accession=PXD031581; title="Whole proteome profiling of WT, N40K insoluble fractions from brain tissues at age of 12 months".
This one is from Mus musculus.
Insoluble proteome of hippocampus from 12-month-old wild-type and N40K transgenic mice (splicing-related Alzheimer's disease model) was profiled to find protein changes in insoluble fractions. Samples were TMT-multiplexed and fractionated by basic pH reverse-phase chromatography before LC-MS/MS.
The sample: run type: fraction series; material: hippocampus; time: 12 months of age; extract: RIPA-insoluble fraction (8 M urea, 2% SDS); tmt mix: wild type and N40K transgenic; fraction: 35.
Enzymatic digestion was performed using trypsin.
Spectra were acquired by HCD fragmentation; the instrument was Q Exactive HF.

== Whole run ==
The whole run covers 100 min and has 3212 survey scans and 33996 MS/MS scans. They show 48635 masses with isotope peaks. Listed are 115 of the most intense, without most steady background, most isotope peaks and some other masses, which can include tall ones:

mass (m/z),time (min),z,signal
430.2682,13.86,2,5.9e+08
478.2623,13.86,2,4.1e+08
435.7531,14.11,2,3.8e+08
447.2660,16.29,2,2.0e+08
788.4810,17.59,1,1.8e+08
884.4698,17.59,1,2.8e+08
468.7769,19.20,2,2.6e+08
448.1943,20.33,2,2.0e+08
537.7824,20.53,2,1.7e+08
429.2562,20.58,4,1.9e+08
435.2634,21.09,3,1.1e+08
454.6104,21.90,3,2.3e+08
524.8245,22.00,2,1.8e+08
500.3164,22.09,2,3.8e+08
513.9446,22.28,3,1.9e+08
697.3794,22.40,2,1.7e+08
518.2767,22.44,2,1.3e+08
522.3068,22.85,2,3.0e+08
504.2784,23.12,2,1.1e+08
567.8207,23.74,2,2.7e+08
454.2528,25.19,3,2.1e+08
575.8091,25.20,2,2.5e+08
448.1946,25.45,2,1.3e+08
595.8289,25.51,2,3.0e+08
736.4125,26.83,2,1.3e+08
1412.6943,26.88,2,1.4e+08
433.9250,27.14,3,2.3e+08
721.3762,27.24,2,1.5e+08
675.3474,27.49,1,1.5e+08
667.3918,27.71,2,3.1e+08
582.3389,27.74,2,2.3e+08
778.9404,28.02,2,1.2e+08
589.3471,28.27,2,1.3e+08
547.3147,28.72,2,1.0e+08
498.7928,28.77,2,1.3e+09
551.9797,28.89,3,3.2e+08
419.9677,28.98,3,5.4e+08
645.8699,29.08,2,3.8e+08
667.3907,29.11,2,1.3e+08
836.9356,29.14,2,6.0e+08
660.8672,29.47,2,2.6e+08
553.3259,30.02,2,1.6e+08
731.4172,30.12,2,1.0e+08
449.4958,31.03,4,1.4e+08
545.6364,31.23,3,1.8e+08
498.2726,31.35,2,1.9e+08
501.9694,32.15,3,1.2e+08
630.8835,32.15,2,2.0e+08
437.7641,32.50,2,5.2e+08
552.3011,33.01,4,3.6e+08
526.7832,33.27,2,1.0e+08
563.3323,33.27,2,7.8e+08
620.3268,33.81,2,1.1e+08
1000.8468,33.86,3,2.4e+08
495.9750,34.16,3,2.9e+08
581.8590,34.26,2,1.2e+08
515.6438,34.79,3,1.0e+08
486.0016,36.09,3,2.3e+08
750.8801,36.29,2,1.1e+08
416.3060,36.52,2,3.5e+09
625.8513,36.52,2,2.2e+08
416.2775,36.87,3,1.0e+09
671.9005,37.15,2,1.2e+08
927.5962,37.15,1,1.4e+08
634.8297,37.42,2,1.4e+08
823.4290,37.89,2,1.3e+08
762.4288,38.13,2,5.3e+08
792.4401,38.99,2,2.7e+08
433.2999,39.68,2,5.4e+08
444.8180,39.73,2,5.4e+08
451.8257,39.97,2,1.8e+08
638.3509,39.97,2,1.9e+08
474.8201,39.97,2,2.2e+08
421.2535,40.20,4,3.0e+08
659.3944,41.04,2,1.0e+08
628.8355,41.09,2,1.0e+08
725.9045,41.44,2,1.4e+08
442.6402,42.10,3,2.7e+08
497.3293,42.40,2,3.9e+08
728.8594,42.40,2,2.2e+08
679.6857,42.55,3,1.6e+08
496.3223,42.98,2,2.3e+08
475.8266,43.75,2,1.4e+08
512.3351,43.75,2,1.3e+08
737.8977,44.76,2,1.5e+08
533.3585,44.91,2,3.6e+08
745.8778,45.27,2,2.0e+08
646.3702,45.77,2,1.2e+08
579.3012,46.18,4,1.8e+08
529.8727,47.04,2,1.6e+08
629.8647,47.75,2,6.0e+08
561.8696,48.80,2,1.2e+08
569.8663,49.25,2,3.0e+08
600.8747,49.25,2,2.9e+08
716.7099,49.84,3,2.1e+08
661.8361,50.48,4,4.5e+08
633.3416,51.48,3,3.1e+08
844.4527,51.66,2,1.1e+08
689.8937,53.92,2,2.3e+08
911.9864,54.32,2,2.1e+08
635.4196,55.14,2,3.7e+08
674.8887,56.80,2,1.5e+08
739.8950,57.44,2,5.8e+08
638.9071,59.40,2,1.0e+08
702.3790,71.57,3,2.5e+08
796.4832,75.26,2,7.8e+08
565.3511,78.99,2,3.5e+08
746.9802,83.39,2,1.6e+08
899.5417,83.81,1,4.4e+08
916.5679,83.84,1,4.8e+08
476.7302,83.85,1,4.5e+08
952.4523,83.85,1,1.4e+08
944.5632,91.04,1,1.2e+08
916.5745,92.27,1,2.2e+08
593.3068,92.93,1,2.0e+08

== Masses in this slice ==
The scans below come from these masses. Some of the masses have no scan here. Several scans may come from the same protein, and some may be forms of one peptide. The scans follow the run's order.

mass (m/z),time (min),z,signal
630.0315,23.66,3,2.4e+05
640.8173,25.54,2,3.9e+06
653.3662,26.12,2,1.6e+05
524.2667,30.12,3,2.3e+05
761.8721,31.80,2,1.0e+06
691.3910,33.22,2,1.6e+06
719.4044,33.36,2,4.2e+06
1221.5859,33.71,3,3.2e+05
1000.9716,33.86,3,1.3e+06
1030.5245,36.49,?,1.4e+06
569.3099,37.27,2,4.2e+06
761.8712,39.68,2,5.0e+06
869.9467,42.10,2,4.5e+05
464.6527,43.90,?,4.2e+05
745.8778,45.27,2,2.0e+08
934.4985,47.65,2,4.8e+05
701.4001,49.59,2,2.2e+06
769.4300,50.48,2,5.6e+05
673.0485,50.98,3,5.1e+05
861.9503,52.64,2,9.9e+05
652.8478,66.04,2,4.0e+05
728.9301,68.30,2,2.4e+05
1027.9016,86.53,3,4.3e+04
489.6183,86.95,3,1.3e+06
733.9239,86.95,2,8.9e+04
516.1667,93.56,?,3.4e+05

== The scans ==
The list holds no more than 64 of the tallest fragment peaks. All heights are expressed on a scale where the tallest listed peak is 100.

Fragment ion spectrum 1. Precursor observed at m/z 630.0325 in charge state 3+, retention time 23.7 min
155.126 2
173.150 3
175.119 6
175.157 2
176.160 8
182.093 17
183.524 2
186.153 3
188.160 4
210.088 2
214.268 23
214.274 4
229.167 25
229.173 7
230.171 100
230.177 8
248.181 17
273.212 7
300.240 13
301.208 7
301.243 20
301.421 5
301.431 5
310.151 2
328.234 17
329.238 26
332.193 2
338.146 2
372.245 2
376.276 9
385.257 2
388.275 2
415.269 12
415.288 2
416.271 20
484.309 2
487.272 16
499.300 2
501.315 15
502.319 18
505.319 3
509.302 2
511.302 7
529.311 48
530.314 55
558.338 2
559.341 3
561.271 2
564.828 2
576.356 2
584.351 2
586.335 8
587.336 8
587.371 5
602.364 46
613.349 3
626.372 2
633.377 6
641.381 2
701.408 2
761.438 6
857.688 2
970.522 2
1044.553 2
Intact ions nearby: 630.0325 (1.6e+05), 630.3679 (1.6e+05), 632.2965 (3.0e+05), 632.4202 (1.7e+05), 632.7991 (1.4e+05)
Possible sequences:
  [+229.1629]-AADK[+229.1629]PADQGAEK[+229.1629] | 0.90
From: CCR4-NOT transcription complex subunit 10 (Cnot10, Q8BH15)
Fragment ions: 230.171: tag ion; 273.212: a1; 301.208: b1; 372.245: b2; 376.276: y1; 487.272: b3; 505.319: y2; 576.356: y3; 633.377: y4; 701.408: y9 2+; 761.438: y5; 1044.553: y8

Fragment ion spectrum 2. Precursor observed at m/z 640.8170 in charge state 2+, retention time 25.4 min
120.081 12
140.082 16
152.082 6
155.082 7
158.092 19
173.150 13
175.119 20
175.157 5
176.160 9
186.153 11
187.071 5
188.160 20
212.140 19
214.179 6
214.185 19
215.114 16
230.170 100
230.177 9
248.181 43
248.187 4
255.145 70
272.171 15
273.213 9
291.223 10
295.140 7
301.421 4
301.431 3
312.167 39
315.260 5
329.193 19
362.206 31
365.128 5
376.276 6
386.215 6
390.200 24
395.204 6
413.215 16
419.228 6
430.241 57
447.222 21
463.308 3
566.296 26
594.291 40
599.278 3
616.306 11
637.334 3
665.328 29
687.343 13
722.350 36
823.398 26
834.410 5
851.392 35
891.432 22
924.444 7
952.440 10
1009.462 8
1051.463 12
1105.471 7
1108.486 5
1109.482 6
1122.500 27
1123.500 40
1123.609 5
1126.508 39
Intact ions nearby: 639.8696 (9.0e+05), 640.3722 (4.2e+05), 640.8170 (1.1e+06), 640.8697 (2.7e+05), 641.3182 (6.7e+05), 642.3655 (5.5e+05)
Possible sequences:
  [+229.1629]-C[+57.0215]GFAGETGPR | 0.99
From: Actin-related protein 10 (Actr10, Q9QZB7)
Fragment ions: 120.081: imm. F; 155.082: internal GP; 158.092: y1-NH3; 175.119: y1; 187.071: internal GE; 230.170: tag ion; 255.145: y2-NH3; 272.171: y2; 312.167: y3-NH3; 329.193: y3; 362.206: a1; 390.200: b1; 413.215: y4-NH3; 419.228: a2; 430.241: y4; 447.222: b2; 566.296: a3; 594.291: b3; 599.278: y6-NH3; 616.306: y6; 637.334: a4; 665.328: b4; 687.343: y7; 722.350: b5; 823.398: a6; 834.410: y8; 851.392: b6; 891.432: y9; 924.444: a7; 952.440: b7; 1009.462: b8

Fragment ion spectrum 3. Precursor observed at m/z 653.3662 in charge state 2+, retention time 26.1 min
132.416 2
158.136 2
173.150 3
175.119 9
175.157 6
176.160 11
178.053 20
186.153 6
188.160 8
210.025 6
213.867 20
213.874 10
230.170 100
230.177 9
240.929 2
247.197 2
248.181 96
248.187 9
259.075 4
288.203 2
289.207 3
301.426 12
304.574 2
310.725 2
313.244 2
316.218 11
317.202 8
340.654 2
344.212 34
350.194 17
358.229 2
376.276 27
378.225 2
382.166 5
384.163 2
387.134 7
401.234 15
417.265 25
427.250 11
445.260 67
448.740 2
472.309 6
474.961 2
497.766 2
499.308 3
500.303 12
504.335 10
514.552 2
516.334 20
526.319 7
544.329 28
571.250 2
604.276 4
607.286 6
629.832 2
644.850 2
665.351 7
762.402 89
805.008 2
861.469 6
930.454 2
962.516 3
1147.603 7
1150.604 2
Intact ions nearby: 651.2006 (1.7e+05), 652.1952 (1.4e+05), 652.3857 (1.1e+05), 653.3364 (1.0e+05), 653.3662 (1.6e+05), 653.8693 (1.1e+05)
Possible sequences:
  [+229.1629]-NTVPC[+57.0215]Q[+0.9840]K[+229.1629] | 0.95
From: Glutamate receptor ionotropic, NMDA 2B (Grin2b, Q01097)
Fragment ions: 230.170: tag ion; 316.218: a1; 344.212: b1; 376.276: y1; 387.134: internal PC[+57.0215]Q[+0.9840]; 417.265: a2; 427.250: b2-H2O; 445.260: b2; 516.334: a3; 526.319: b3-H2O; 544.329: b3; 644.850: prec-NH3 2+; 665.351: y3; 762.402: y4; 861.469: y5; 930.454: b6; 962.516: y6

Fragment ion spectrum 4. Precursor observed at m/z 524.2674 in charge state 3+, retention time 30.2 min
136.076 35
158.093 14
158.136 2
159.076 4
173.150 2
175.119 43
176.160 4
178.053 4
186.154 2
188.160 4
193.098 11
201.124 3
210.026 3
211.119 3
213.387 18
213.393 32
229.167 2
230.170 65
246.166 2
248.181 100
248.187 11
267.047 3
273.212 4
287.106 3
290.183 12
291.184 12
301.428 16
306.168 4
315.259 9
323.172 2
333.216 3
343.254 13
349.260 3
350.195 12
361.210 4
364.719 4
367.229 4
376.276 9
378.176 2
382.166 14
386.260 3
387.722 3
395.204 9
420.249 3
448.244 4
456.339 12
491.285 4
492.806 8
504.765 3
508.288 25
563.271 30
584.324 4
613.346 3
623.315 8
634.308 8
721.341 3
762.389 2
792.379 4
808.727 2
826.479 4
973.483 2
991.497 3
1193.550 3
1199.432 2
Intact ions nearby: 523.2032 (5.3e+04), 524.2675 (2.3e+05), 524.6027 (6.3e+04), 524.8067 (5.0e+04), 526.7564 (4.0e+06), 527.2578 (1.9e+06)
Possible sequences:
  [+229.1629]-MSDASARDLGYR | 0.99
From: Brain-enriched guanylate kinase-associated protein (Begain, Q68EF6)
Fragment ions: 136.076: imm. Y; 158.093: y1-NH3; 175.119: y1; 230.170: tag ion; 333.216: a1; 361.210: b1; 378.176: y3-NH3; 395.204: y3; 420.249: a2; 448.244: b2; 504.765: y9 2+; 508.288: y4; 563.271: b3; 623.315: y5; 634.308: b4; 721.341: b5; 762.389: y6-NH3; 792.379: b6; 991.497: y9-NH3; 1193.550: y11-NH3

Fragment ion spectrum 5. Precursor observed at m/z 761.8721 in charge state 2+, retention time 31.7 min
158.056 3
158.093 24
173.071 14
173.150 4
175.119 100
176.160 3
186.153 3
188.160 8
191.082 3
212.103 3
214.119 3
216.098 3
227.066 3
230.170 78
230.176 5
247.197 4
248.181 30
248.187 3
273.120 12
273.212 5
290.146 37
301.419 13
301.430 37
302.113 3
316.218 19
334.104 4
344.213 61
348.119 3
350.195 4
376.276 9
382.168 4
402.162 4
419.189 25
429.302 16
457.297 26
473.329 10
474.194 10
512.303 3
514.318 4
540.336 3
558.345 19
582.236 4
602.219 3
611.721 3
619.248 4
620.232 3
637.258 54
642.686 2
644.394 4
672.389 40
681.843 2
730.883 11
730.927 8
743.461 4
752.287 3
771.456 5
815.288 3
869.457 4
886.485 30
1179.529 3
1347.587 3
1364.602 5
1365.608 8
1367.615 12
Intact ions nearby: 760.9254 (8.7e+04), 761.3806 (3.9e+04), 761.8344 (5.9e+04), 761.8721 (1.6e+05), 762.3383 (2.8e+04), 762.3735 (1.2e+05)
Possible sequences:
  [+229.1629]-NLTNVDW[+31.9898]EDR | 0.90
From: Glutamate receptor ionotropic, NMDA 2B (Grin2b, Q01097)
Fragment ions: 158.093: y1-NH3; 175.119: y1; 214.119: internal NV; 216.098: internal TN; 230.170: tag ion; 273.120: y2-NH3; 290.146: y2; 316.218: a1; 334.104: internal DW[+31.9898]; 344.213: b1; 348.119: internal W[+31.9898]E; 402.162: y3-NH3; 419.189: y3; 429.302: a2; 457.297: b2; 474.194: y7-H2O 2+; 540.336: b3-H2O; 558.345: b3; 619.248: y4-H2O; 620.232: y4-NH3; 637.258: y4; 644.394: a4; 672.389: b4; 743.461: a5; 752.287: y5; 771.456: b5; 869.457: b6-NH3; 886.485: b6; 1179.529: y9

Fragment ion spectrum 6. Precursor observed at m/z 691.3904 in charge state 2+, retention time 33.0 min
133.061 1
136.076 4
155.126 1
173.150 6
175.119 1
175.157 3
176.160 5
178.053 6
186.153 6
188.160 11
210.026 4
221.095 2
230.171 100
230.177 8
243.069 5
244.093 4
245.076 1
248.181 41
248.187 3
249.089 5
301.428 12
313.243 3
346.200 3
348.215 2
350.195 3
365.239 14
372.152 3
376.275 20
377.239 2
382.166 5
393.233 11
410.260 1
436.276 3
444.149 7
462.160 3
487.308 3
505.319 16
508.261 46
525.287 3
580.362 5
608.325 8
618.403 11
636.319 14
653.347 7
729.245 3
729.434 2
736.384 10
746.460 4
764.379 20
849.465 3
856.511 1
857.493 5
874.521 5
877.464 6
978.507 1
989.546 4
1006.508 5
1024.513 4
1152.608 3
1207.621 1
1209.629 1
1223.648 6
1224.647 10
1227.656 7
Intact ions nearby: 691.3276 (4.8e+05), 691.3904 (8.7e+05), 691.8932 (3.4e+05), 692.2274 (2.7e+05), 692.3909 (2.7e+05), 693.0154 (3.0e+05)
Possible sequences:
  [+229.1629]-YN[+0.9840]QQLEK[+229.1629] | 0.99
From: ERC protein 2 (Erc2, Q6PH08)
Fragment ions: 136.076: imm. Y; 230.171: tag ion; 365.239: a1; 372.152: internal N[+0.9840]QQ; 376.275: y1; 393.233: b1; 487.308: y2-H2O; 505.319: y2; 508.261: b2; 608.325: a3; 618.403: y3; 636.319: b3; 729.434: y4-NH3; 736.384: a4; 746.460: y4; 764.379: b4; 849.465: a5; 856.511: y5-H2O; 857.493: y5-NH3; 874.521: y5; 877.464: b5; 978.507: a6; 989.546: y6; 1006.508: b6

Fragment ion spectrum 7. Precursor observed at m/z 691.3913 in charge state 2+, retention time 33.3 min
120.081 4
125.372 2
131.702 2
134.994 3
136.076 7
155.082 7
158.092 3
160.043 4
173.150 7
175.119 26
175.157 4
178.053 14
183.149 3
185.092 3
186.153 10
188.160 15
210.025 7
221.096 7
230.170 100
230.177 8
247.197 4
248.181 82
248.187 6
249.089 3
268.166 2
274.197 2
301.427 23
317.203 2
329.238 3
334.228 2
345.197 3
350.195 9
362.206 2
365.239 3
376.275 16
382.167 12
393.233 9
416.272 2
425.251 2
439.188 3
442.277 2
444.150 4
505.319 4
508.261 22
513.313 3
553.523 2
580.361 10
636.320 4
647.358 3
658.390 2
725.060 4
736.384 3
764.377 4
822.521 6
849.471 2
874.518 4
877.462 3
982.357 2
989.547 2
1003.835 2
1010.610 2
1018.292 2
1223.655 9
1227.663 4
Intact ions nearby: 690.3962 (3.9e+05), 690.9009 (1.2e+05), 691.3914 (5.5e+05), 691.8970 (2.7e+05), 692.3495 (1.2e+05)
The same precursor as scan 6 and at about the same time. The peaks in common include that scan's b2, b3, b4, b5, y1, y2, y5 and y6.
Possible sequences:
  [+229.1629]-YN[+0.9840]QQLEK[+229.1629] | 0.75
From: ERC protein 2 (Erc2, Q6PH08), if the peptide is right
Fragment ions: 136.076: imm. Y; 230.170: tag ion; 365.239: a1; 376.275: y1; 393.233: b1; 505.319: y2; 508.261: b2; 636.320: b3; 736.384: a4; 764.377: b4; 849.471: a5; 874.518: y5; 877.462: b5; 989.547: y6

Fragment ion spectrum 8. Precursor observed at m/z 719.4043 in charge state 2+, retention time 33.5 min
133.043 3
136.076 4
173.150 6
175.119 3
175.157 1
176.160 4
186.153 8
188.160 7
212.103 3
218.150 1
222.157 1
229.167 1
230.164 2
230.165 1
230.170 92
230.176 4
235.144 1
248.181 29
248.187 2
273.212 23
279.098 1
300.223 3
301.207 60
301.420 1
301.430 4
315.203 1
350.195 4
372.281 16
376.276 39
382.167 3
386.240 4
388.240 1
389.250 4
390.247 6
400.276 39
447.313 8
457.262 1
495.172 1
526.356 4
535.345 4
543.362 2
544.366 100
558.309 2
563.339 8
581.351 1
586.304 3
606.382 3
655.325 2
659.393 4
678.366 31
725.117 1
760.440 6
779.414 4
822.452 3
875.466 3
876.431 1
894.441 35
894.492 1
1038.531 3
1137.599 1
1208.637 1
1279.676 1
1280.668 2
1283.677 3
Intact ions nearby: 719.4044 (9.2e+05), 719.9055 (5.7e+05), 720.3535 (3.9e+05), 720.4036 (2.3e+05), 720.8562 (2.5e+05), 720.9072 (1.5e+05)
Possible sequences:
  [+229.1629]-AVYDTDPAK[+229.1629] | 0.99
From: Glycolipid transfer protein (Gltp, Q9JL62)
Fragment ions: 136.076: imm. Y; 230.170: tag ion; 273.212: a1; 279.098: internal YD; 301.207: b1; 372.281: a2; 376.276: y1; 400.276: b2; 447.313: y2; 495.172: internal YDTD; 526.356: y3-H2O; 535.345: a3; 544.366: y3; 563.339: b3; 659.393: y4; 678.366: b4; 760.440: y5; 779.414: b5; 875.466: y6; 876.431: b6-H2O; 894.441: b6; 1038.531: y7; 1137.599: y8

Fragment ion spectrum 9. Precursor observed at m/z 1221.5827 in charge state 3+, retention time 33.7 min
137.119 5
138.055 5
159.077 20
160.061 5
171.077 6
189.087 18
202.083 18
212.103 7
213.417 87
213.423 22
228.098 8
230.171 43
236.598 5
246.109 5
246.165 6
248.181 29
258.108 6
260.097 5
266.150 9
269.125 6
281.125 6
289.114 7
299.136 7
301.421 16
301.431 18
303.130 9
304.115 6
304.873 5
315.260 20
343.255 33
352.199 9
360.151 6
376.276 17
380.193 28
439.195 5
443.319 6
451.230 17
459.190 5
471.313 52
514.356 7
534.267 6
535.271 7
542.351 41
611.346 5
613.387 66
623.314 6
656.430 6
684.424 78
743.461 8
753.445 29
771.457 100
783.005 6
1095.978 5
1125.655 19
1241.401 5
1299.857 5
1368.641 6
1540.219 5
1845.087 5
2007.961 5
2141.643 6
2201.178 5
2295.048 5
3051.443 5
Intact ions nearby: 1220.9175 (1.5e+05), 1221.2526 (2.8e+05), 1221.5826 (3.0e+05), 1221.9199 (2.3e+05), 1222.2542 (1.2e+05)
Possible sequences:
  [+229.1629]-IQAAASPPANATAASDTNAGDRGQTNNAASASASNST at M+2 | 0.30
  [+229.1629]-IQAAASPPANATAASDTNAGDRGQTN[+0.9840]NAASASASNST at M+1 | 0.10
  [+229.1629]-IQAAASPPANATAASDTNAGDRGQTNN[+0.9840]AASASASNST at M+1 | 0.10
  [+229.1629]-IQAAASPPANATAASDTN[+0.9840]AGDRGQTNNAASASASNST at M+1 | 0.10
From: Glycogen synthase kinase-3 beta (Gsk3b, Q9WV60), if the peptide is right
Fragment ions, taking the likeliest candidate: 159.077: internal AS; 189.087: y2-H2O; 202.083: internal SN; 228.098: internal SAS-H2O; 230.171: tag ion; 246.109: internal SAS; 266.150: internal PPA; 289.114: internal SNS; 303.130: y3-H2O; 304.115: y3-NH3; 315.260: a1; 343.255: b1; 360.151: internal SASN; 380.193: internal PPAN; 443.319: a2; 451.230: internal PPANA; 471.313: b2; 514.356: a3; 542.351: b3; 613.387: b4; 656.430: a5; 684.424: b5; 743.461: a6; 753.445: b6-H2O; 771.457: b6

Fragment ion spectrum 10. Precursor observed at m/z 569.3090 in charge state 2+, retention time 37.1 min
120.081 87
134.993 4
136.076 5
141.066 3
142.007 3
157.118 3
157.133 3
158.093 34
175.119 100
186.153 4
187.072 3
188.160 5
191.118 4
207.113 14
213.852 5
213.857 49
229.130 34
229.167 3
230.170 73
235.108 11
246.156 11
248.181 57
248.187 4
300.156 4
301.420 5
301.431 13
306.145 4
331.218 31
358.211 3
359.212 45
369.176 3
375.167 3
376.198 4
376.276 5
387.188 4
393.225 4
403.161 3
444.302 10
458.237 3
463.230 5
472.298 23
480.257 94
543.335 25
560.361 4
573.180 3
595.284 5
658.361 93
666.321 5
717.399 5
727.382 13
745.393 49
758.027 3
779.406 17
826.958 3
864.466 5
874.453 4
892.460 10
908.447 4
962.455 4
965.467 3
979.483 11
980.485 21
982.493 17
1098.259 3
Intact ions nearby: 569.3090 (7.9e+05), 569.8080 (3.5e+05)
Possible sequences:
  [+229.1629]-ELADSFAR | 0.99
From: Huntingtin-interacting protein 1 (Hip1, Q8VD75)
Fragment ions: 120.081: imm. F; 158.093: y1-NH3; 175.119: y1; 187.072: internal AD; 207.113: internal SF-CO; 229.130: y2-NH3; 230.170: tag ion; 235.108: internal SF; 246.156: y2; 300.156: internal LAD; 306.145: internal SFA; 331.218: a1; 359.212: b1; 376.198: y3-NH3; 387.188: internal LADS; 393.225: y3; 444.302: a2; 463.230: y4-NH3; 472.298: b2; 480.257: y4; 543.335: b3; 595.284: y5; 658.361: b4; 666.321: y6; 717.399: a5; 727.382: b5-H2O; 745.393: b5; 779.406: y7; 864.466: a6; 874.453: b6-H2O; 892.460: b6

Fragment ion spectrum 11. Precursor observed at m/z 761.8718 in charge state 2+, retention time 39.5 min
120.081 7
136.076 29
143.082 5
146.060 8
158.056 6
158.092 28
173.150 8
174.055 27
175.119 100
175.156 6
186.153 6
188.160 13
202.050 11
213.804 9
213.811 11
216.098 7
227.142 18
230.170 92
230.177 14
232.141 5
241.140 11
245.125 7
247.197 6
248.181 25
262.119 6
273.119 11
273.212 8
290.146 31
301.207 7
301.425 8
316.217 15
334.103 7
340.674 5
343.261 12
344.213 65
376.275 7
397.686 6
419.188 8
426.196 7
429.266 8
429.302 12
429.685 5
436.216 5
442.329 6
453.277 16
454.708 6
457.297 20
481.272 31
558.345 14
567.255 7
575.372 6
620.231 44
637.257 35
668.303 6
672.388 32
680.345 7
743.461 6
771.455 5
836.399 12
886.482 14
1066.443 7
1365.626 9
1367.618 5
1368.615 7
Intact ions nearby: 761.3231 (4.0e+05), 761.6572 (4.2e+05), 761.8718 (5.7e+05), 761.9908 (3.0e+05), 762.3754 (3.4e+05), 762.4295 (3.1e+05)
The same precursor as scan 5, but 8 min later. Shared peaks include that scan's b3, b4, b5, b6, y1, y2, y3 and y4.
Possible sequences:
  [+229.1629]-NLTNVDW[+31.9898]EDR | 0.90
From: Glutamate receptor ionotropic, NMDA 2B (Grin2b, Q01097)
Fragment ions: 158.092: y1-NH3; 175.119: y1; 216.098: internal TN; 230.170: tag ion; 273.119: y2-NH3; 290.146: y2; 316.217: a1; 334.103: internal DW[+31.9898]; 344.213: b1; 419.188: y3; 429.302: a2; 457.297: b2; 558.345: b3; 620.231: y4-NH3; 637.257: y4; 672.388: b4; 743.461: a5; 771.455: b5; 886.482: b6; 1066.443: y8

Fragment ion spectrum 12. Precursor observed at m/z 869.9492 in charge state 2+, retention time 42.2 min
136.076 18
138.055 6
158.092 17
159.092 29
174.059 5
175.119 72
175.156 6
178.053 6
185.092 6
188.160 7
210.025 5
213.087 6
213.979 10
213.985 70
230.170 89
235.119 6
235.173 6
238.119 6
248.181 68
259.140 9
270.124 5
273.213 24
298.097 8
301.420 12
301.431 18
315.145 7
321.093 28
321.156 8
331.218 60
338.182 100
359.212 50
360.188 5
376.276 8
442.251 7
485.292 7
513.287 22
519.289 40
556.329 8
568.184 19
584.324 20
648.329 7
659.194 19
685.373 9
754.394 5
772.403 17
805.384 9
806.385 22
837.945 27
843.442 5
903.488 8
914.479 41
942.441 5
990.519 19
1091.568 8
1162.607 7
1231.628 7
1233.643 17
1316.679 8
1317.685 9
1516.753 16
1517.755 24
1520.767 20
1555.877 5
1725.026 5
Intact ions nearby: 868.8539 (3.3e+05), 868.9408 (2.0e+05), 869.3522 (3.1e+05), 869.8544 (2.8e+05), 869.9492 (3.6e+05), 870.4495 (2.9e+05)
Possible sequences:
  [+229.1629]-EM[+15.9949]AATSAAIEAATTR | 0.99
From: Huntingtin-interacting protein 1 (Hip1, Q8VD75)
Fragment ions: 158.092: y1-NH3; 175.119: y1; 230.170: tag ion; 259.140: y2-NH3; 331.218: a1; 359.212: b1; 360.188: y3-NH3; 442.251: b2-CH4SO; 513.287: b3-CH4SO; 519.289: y5; 584.324: b4-CH4SO; 648.329: b4; 685.373: b5-CH4SO; 772.403: b6-CH4SO; 837.945: prec-CH4SO 2+; 843.442: b7-CH4SO; 903.488: y9; 914.479: b8-CH4SO; 990.519: y10; 1091.568: b9; 1162.607: y12; 1233.643: y13; 1316.679: y14-CH4SO; 1317.685: y14-CH4SO 13C

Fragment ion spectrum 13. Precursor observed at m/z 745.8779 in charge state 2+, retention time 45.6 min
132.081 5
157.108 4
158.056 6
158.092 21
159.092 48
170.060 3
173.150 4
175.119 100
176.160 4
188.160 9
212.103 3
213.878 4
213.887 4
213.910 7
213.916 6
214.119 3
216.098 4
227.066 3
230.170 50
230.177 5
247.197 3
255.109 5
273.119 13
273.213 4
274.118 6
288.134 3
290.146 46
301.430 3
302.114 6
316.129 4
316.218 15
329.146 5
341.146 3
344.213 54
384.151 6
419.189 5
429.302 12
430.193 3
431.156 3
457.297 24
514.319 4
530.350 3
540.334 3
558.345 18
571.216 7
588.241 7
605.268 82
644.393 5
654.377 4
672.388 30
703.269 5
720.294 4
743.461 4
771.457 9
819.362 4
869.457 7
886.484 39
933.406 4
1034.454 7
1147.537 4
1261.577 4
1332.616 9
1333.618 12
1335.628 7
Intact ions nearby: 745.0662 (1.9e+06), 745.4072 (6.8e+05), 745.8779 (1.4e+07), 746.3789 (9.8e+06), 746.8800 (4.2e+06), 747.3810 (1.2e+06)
Compared with scan 11, this peptide measures about 31.99 Da lighter. Shared peaks include scan 11's b2, b3, b4, b5, b6, y1, y2 and y3. Shifted by that mass: that scan's y4 to 605.268, y8 to 1034.454.
Possible sequences:
  [+229.1629]-NLTNVDWEDR | 0.99
From: Glutamate receptor ionotropic, NMDA 2B (Grin2b, Q01097)
Fragment ions: 157.108: y1-H2O; 158.092: y1-NH3; 159.092: imm. W; 175.119: y1; 214.119: internal NV; 216.098: internal TN; 230.170: tag ion; 273.119: y2-NH3; 274.118: internal DW-CO; 288.134: internal WE-CO; 290.146: y2; 302.114: internal DW; 316.129: internal WE; 316.218: a1; 329.146: internal NVD; 344.213: b1; 419.189: y3; 429.302: a2; 430.193: internal TNVD; 431.156: internal DWE; 457.297: b2; 530.350: a3; 540.334: b3-H2O; 558.345: b3; 588.241: y4-NH3; 605.268: y4; 644.393: a4; 654.377: b4-H2O; 672.388: b4; 703.269: y5-NH3; 720.294: y5; 743.461: a5; 771.457: b5; 819.362: y6; 869.457: b6-NH3; 886.484: b6; 933.406: y7; 1034.454: y8; 1147.537: y9

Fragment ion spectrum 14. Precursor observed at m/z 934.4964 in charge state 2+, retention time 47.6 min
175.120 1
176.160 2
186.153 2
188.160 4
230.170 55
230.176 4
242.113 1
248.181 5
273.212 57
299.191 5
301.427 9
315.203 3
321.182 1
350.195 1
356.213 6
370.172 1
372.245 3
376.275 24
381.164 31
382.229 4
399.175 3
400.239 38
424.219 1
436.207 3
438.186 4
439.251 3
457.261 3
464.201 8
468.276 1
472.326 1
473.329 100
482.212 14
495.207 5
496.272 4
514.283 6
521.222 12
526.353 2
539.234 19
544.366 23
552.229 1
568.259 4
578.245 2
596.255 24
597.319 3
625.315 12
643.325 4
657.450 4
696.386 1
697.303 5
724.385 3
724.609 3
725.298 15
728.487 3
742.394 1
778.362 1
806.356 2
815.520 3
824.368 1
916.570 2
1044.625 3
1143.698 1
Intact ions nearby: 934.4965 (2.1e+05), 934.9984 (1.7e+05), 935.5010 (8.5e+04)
Possible sequences:
  [+229.1629]-C[+47.9847]TGGEVGATSALAPK[+229.1629] | 0.90
From: Large ribosomal subunit protein uL11 (Rpl12, P35979)
Fragment ions: 230.170: tag ion; 376.275: y1; 381.164: b1; 464.201: b2-H2O; 473.329: y2; 482.212: b2; 521.222: b3-H2O; 526.353: y3-H2O; 539.234: b3; 544.366: y3; 568.259: a4; 578.245: b4-H2O; 596.255: b4; 657.450: y4; 697.303: a5; 725.298: b5; 728.487: y5; 806.356: b6-H2O; 815.520: y6; 824.368: b6; 916.570: y7; 1044.625: y9; 1143.698: y10

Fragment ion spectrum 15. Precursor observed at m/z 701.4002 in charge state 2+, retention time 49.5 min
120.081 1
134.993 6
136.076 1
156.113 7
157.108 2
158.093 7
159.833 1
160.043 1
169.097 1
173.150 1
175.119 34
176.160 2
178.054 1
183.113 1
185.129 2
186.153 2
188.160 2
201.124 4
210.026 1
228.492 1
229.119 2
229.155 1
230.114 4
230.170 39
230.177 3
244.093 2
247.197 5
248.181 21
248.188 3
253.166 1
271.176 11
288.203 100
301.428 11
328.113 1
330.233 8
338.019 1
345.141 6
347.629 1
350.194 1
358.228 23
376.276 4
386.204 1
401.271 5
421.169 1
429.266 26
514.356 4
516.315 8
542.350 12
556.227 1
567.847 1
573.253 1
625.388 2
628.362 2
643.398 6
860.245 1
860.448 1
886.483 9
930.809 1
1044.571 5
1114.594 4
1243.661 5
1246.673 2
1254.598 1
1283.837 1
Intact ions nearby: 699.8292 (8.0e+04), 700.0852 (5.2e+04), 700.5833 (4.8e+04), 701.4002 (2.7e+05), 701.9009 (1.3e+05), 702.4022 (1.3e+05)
Possible sequences:
  [+229.1629]-QAITQDLDLR | 0.99
From: Reelin (Reln, Q60841)
Fragment ions: 157.108: y1-H2O; 158.093: y1-NH3; 175.119: y1; 185.129: internal AI; 201.124: internal DL-CO; 229.119: internal DL; 230.114: internal TQ; 230.170: tag ion; 244.093: internal QD; 271.176: y2-NH3; 288.203: y2; 330.233: a1; 345.141: internal TQD; 358.228: b1; 386.204: y3-NH3; 401.271: a2; 429.266: b2; 514.356: a3; 516.315: y4; 542.350: b3; 625.388: b4-H2O; 643.398: b4; 860.448: y7; 886.483: b6; 1044.571: y9; 1114.594: b8

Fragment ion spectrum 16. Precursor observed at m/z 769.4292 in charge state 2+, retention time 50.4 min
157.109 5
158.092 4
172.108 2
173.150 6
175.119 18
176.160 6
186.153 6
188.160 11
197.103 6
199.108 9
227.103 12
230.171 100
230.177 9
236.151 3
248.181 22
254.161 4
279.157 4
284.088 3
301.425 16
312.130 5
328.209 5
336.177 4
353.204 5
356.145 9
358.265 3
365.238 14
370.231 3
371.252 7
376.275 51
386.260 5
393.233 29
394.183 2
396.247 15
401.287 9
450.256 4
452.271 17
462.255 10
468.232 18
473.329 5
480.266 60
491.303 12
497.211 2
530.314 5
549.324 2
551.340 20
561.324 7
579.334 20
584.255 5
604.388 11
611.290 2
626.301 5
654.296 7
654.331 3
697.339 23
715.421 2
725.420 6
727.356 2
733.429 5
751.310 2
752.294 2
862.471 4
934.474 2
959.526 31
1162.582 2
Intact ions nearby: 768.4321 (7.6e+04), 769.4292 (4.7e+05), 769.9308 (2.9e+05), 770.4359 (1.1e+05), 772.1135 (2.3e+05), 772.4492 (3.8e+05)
Possible sequences:
  [+229.1629]-YSVPEEIDK[+229.1629] | 0.75
  [+229.1629]-YSVPEELDK[+229.1629] | 0.25
From: MKIAA0327 splice variant 1 (Pcdhga2, Q8CHE5)
Fragment ions, taking the likeliest candidate: 199.108: internal PE-CO; 227.103: internal PE; 230.171: tag ion; 356.145: internal PEE; 358.265: y1-H2O; 365.238: a1; 376.275: y1; 393.233: b1; 452.271: a2; 462.255: b2-H2O; 480.266: b2; 491.303: y2; 551.340: a3; 561.324: b3-H2O; 579.334: b3; 584.255: internal PEEID; 604.388: y3; 715.421: y4-H2O; 733.429: y4; 862.471: y5; 934.474: b6; 959.526: y6; 1162.582: b8

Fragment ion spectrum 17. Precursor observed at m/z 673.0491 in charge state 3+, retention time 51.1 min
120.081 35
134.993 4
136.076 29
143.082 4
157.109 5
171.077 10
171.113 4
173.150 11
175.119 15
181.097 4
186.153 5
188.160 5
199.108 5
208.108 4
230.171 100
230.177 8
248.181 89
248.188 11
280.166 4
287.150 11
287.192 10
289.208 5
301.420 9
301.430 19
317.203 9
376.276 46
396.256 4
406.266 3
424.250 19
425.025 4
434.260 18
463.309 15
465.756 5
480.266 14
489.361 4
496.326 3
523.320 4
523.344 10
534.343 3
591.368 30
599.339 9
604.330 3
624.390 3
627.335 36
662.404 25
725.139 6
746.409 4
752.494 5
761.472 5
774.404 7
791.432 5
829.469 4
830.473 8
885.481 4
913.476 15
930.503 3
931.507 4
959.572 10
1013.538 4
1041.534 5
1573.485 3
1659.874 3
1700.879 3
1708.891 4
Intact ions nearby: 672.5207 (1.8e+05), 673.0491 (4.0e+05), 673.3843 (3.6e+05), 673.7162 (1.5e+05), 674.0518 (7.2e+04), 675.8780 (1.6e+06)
Possible sequences:
  [+229.1629]-SYFFRQPTVAGASK[+229.1629] | 0.99
From: Glutamate receptor ionotropic, NMDA 2B (Grin2b, Q01097)
Fragment ions: 120.081: imm. F; 136.076: imm. Y; 230.171: tag ion; 289.208: a1; 317.203: b1; 376.276: y1; 463.309: y2; 465.756: b5 2+; 480.266: b2; 534.343: y3; 591.368: y4; 599.339: a3; 627.335: b3; 662.404: y5; 746.409: a4; 761.472: y6; 774.404: b4; 913.476: b5-NH3; 930.503: b5; 931.507: b5 13C; 959.572: y8; 1041.534: b6-NH3

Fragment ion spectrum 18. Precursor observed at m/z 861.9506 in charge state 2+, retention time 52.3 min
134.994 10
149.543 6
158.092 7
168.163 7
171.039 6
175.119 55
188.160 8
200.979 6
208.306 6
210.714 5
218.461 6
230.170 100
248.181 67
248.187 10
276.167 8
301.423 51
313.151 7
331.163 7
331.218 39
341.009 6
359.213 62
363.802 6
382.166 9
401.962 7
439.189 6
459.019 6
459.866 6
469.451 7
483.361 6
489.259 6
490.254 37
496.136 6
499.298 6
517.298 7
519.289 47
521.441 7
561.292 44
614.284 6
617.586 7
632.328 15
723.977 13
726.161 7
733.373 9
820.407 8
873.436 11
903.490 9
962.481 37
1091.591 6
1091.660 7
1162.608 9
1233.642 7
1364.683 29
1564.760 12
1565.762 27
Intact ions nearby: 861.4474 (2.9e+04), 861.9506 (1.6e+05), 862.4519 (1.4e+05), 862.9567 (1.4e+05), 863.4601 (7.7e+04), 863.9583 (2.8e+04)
Against scan 12, the neutral mass is about 16.00 Da lighter. The peaks in common include scan 12's b1, y1, y5, y9, y12 and y13. Shifted by that mass: that scan's b4 to 632.328.
Possible sequences:
  [+229.1629]-EMAATSAAIEAATTR | 0.99
From: Huntingtin-interacting protein 1 (Hip1, Q8VD75)
Fragment ions: 158.092: y1-NH3; 175.119: y1; 230.170: tag ion; 276.167: y2; 331.163: internal AATS; 331.218: a1; 359.213: b1; 490.254: b2; 519.289: y5; 561.292: b3; 632.328: b4; 733.373: b5; 820.407: b6; 873.436: b7-H2O; 903.490: y9; 962.481: b8; 1162.608: y12; 1233.642: y13; 1364.683: y14

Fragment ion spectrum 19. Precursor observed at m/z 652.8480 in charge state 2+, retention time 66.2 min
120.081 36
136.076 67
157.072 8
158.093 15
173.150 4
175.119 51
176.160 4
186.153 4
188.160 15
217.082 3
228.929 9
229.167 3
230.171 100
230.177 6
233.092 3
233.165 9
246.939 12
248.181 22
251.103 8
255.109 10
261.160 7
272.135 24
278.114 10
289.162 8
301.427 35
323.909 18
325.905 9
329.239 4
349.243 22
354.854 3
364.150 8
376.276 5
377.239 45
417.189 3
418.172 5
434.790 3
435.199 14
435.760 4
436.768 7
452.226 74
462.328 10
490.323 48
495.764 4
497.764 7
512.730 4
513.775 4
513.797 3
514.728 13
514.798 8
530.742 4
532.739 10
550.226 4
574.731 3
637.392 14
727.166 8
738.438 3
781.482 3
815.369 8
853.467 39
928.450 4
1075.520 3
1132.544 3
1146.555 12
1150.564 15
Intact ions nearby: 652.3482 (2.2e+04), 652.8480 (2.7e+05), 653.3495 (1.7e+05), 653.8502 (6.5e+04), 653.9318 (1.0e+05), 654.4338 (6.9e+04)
Possible sequences:
  [+229.1629]-FLFTDYNR | 0.99
From: Kinase D-interacting substrate of 220 kDa (Kidins220, E9Q9B7)
Fragment ions: 120.081: imm. F; 136.076: imm. Y; 158.093: y1-NH3; 175.119: y1; 217.082: internal TD; 230.171: tag ion; 233.165: internal LF-CO; 261.160: internal LF; 272.135: y2-NH3; 278.114: internal YN; 289.162: y2; 349.243: a1; 364.150: internal FTD; 377.239: b1; 435.199: y3-NH3; 452.226: y3; 462.328: a2; 490.323: b2; 550.226: y4-NH3; 637.392: b3; 738.438: b4; 815.369: y6; 853.467: b5; 928.450: y7

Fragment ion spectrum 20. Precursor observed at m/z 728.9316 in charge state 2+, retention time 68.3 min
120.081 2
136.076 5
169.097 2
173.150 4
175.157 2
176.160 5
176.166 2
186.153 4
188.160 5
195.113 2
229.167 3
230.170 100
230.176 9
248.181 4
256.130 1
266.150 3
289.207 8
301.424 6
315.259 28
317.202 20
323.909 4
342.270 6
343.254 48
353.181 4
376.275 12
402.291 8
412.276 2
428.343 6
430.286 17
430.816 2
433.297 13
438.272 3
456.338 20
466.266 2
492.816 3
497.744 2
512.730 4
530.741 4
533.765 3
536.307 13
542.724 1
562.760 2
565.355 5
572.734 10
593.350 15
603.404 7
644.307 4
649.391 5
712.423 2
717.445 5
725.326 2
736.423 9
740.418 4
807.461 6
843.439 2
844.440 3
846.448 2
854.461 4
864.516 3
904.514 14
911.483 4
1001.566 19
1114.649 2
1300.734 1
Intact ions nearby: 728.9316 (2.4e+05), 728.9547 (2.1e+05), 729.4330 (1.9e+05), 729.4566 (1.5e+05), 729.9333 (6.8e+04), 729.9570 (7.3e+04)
Possible sequences:
  [+229.1629]-SLYFNGLGK[+229.1629] | 0.99
From: Reelin (Reln, Q60841)
Fragment ions: 120.081: imm. F; 136.076: imm. Y; 230.170: tag ion; 289.207: a1; 317.202: b1; 376.275: y1; 402.291: a2; 412.276: b2-H2O; 430.286: b2; 433.297: y2; 565.355: a3; 593.350: b3; 603.404: y4; 712.423: a4; 717.445: y5; 740.418: b4; 854.461: b5; 864.516: y6; 911.483: b6
Likely interfering peptide: [+229.1629]-ILPPASLC[+57.0215]K[+229.1629], 2+, precursor 728.96. Ions: 456.338: b2; 536.307: y2; 649.391: y3; 736.423: y4; 807.461: y5; 904.514: y6; 1001.566: y7; 1114.649: y8

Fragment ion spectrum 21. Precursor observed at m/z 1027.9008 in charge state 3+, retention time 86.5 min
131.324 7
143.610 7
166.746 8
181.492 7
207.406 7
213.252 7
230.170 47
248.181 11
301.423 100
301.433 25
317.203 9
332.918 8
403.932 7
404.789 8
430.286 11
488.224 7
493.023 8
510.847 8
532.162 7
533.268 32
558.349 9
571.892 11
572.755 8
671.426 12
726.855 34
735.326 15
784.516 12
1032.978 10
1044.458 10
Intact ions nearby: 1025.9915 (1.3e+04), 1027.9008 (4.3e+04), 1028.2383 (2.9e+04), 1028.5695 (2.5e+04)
Possible sequences:
  [+229.1629]-SLQLLK[+229.1629]PSNLSSLTPPPDSDSSPSR | 0.90
From: Isoform 2 of Serine-rich coiled-coil domain-containing protein 2 (Ccser2, Q3UHI0-2) (or a close relative)
Fragment ions: 230.170: tag ion; 317.203: b1; 430.286: b2; 533.268: y5; 558.349: b3; 671.426: b4; 735.326: y7; 784.516: b5; 1044.458: y10

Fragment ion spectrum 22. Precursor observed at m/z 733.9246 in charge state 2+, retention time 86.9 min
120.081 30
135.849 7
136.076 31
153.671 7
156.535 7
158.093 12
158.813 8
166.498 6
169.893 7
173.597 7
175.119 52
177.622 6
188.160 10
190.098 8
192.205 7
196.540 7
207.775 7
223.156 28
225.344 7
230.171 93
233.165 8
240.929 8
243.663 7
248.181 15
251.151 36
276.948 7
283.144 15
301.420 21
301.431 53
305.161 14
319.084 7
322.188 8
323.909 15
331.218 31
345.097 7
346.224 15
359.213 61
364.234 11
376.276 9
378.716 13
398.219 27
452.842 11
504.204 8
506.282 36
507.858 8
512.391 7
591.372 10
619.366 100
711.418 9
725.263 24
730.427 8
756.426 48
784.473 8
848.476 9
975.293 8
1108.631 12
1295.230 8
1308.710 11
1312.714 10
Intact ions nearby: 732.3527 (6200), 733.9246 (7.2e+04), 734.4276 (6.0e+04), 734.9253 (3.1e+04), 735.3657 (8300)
Possible sequences:
  [+229.1629]-EFIHILYFR | 0.99
From: Actin-related protein 10 (Actr10, Q9QZB7)
Fragment ions: 120.081: imm. F; 136.076: imm. Y; 158.093: y1-NH3; 175.119: y1; 223.156: internal IH-CO; 230.171: tag ion; 251.151: internal IH; 305.161: y2-NH3; 322.188: y2; 331.218: a1; 359.213: b1; 364.234: internal IHI; 378.716: b4 2+; 398.219: internal FIH; 506.282: b2; 591.372: a3; 619.366: b3; 711.418: y5; 756.426: b4; 848.476: y6; 1108.631: y8

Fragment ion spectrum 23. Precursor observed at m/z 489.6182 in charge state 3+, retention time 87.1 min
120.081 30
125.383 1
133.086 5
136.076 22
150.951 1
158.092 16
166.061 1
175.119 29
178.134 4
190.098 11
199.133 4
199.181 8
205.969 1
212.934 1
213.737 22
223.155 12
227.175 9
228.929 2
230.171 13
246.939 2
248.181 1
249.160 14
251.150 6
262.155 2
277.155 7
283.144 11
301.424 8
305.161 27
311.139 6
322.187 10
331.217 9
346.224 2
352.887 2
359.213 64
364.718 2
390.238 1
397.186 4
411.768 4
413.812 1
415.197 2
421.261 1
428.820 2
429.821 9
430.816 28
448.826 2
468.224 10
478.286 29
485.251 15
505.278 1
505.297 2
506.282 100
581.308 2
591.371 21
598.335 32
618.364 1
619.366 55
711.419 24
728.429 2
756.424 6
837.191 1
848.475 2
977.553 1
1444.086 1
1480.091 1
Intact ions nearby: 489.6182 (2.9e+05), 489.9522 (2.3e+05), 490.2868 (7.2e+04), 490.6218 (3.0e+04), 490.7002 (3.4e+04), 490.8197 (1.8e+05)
Same neutral mass as scan 22, in a different charge state and at about the same time. Recurring here: scan 22's b1, b2, b3, b4, y1, y2, y5 and y6.
Possible sequences:
  [+229.1629]-EFIHILYFR | 0.99
From: Actin-related protein 10 (Actr10, Q9QZB7)
Fragment ions: 120.081: imm. F; 136.076: imm. Y; 158.092: y1-NH3; 175.119: y1; 199.181: internal IL-CO; 223.155: internal IH-CO; 227.175: internal IL; 230.171: tag ion; 249.160: internal LY-CO; 251.150: internal IH; 277.155: internal LY; 283.144: internal YF-CO; 305.161: y2-NH3; 311.139: internal YF; 322.187: y2; 331.217: a1; 359.213: b1; 390.238: internal ILY; 468.224: y3-NH3; 478.286: a2; 485.251: y3; 506.282: b2; 581.308: y4-NH3; 591.371: a3; 598.335: y4; 619.366: b3; 711.419: y5; 728.429: a4; 756.424: b4; 848.475: y6

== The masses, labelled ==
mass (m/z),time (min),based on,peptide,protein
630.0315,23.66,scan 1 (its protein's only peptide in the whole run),[+229.1629]-AADK[+229.1629]PADQGAEK[+229.1629],Cnot10 (rests on one peptide)
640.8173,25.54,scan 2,[+229.1629]-C[+57.0215]GFAGETGPR,Actr10
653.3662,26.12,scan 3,[+229.1629]-NTVPC[+57.0215]Q[+0.9840]K[+229.1629],Grin2b
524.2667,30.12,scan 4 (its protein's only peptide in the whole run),[+229.1629]-MSDASARDLGYR,Begain (rests on one peptide)
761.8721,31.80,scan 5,[+229.1629]-NLTNVDW[+31.9898]EDR,Grin2b
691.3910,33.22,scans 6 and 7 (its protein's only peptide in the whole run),[+229.1629]-YN[+0.9840]QQLEK[+229.1629],Erc2 (rests on one peptide)
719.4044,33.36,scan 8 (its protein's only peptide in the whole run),[+229.1629]-AVYDTDPAK[+229.1629],Gltp (rests on one peptide)
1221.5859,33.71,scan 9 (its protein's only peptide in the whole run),[+229.1629]-IQAAASPPANATAASDTNAGDRGQTNNAASASASNST at M+2 (only a guess),"Gsk3b, if the peptide is right (rests on one peptide)"
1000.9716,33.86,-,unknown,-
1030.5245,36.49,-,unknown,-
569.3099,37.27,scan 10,[+229.1629]-ELADSFAR,Hip1
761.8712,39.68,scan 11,[+229.1629]-NLTNVDW[+31.9898]EDR,Grin2b
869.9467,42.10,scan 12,[+229.1629]-EM[+15.9949]AATSAAIEAATTR,Hip1
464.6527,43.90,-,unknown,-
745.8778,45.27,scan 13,[+229.1629]-NLTNVDWEDR,Grin2b
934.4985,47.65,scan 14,[+229.1629]-C[+47.9847]TGGEVGATSALAPK[+229.1629],Rpl12
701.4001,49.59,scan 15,[+229.1629]-QAITQDLDLR,Reln
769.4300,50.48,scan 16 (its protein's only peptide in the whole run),[+229.1629]-YSVPEEIDK[+229.1629] (I or L uncertain),Pcdhga2 (rests on one peptide)
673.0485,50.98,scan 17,[+229.1629]-SYFFRQPTVAGASK[+229.1629],Grin2b
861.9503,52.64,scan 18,[+229.1629]-EMAATSAAIEAATTR,Hip1
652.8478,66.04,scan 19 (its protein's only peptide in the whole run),[+229.1629]-FLFTDYNR,Kidins220 (rests on one peptide)
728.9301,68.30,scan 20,[+229.1629]-SLYFNGLGK[+229.1629],Reln
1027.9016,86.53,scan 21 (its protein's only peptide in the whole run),[+229.1629]-SLQLLK[+229.1629]PSNLSSLTPPPDSDSSPSR,Ccser2 (or a close relative) (rests on one peptide)
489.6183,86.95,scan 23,[+229.1629]-EFIHILYFR,Actr10
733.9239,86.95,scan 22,[+229.1629]-EFIHILYFR,Actr10
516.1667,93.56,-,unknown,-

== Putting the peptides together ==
- Scans 2, 22 and 23: 2 peptides of Actin-related protein 10 (Actr10, Q9QZB7). These scans cover residues 27-36 and 70-78 of its 417 residues.
- Scans 3, 5, 11, 13 and 17: 3 peptides of Glutamate receptor ionotropic, NMDA 2B (Grin2b, Q01097). These scans cover residues 432-438, 1200-1209 and 1401-1414 of its 1482 residues.
- Scans 10, 12 and 18: 2 peptides of Huntingtin-interacting protein 1 (Hip1, Q8VD75). These scans cover residues 512-519 and 778-792 of its 1029 residues.
- Scans 15 and 20: 2 peptides of Reelin (Reln, Q60841). These scans cover residues 1483-1491 and 2937-2946 of its 3461 residues.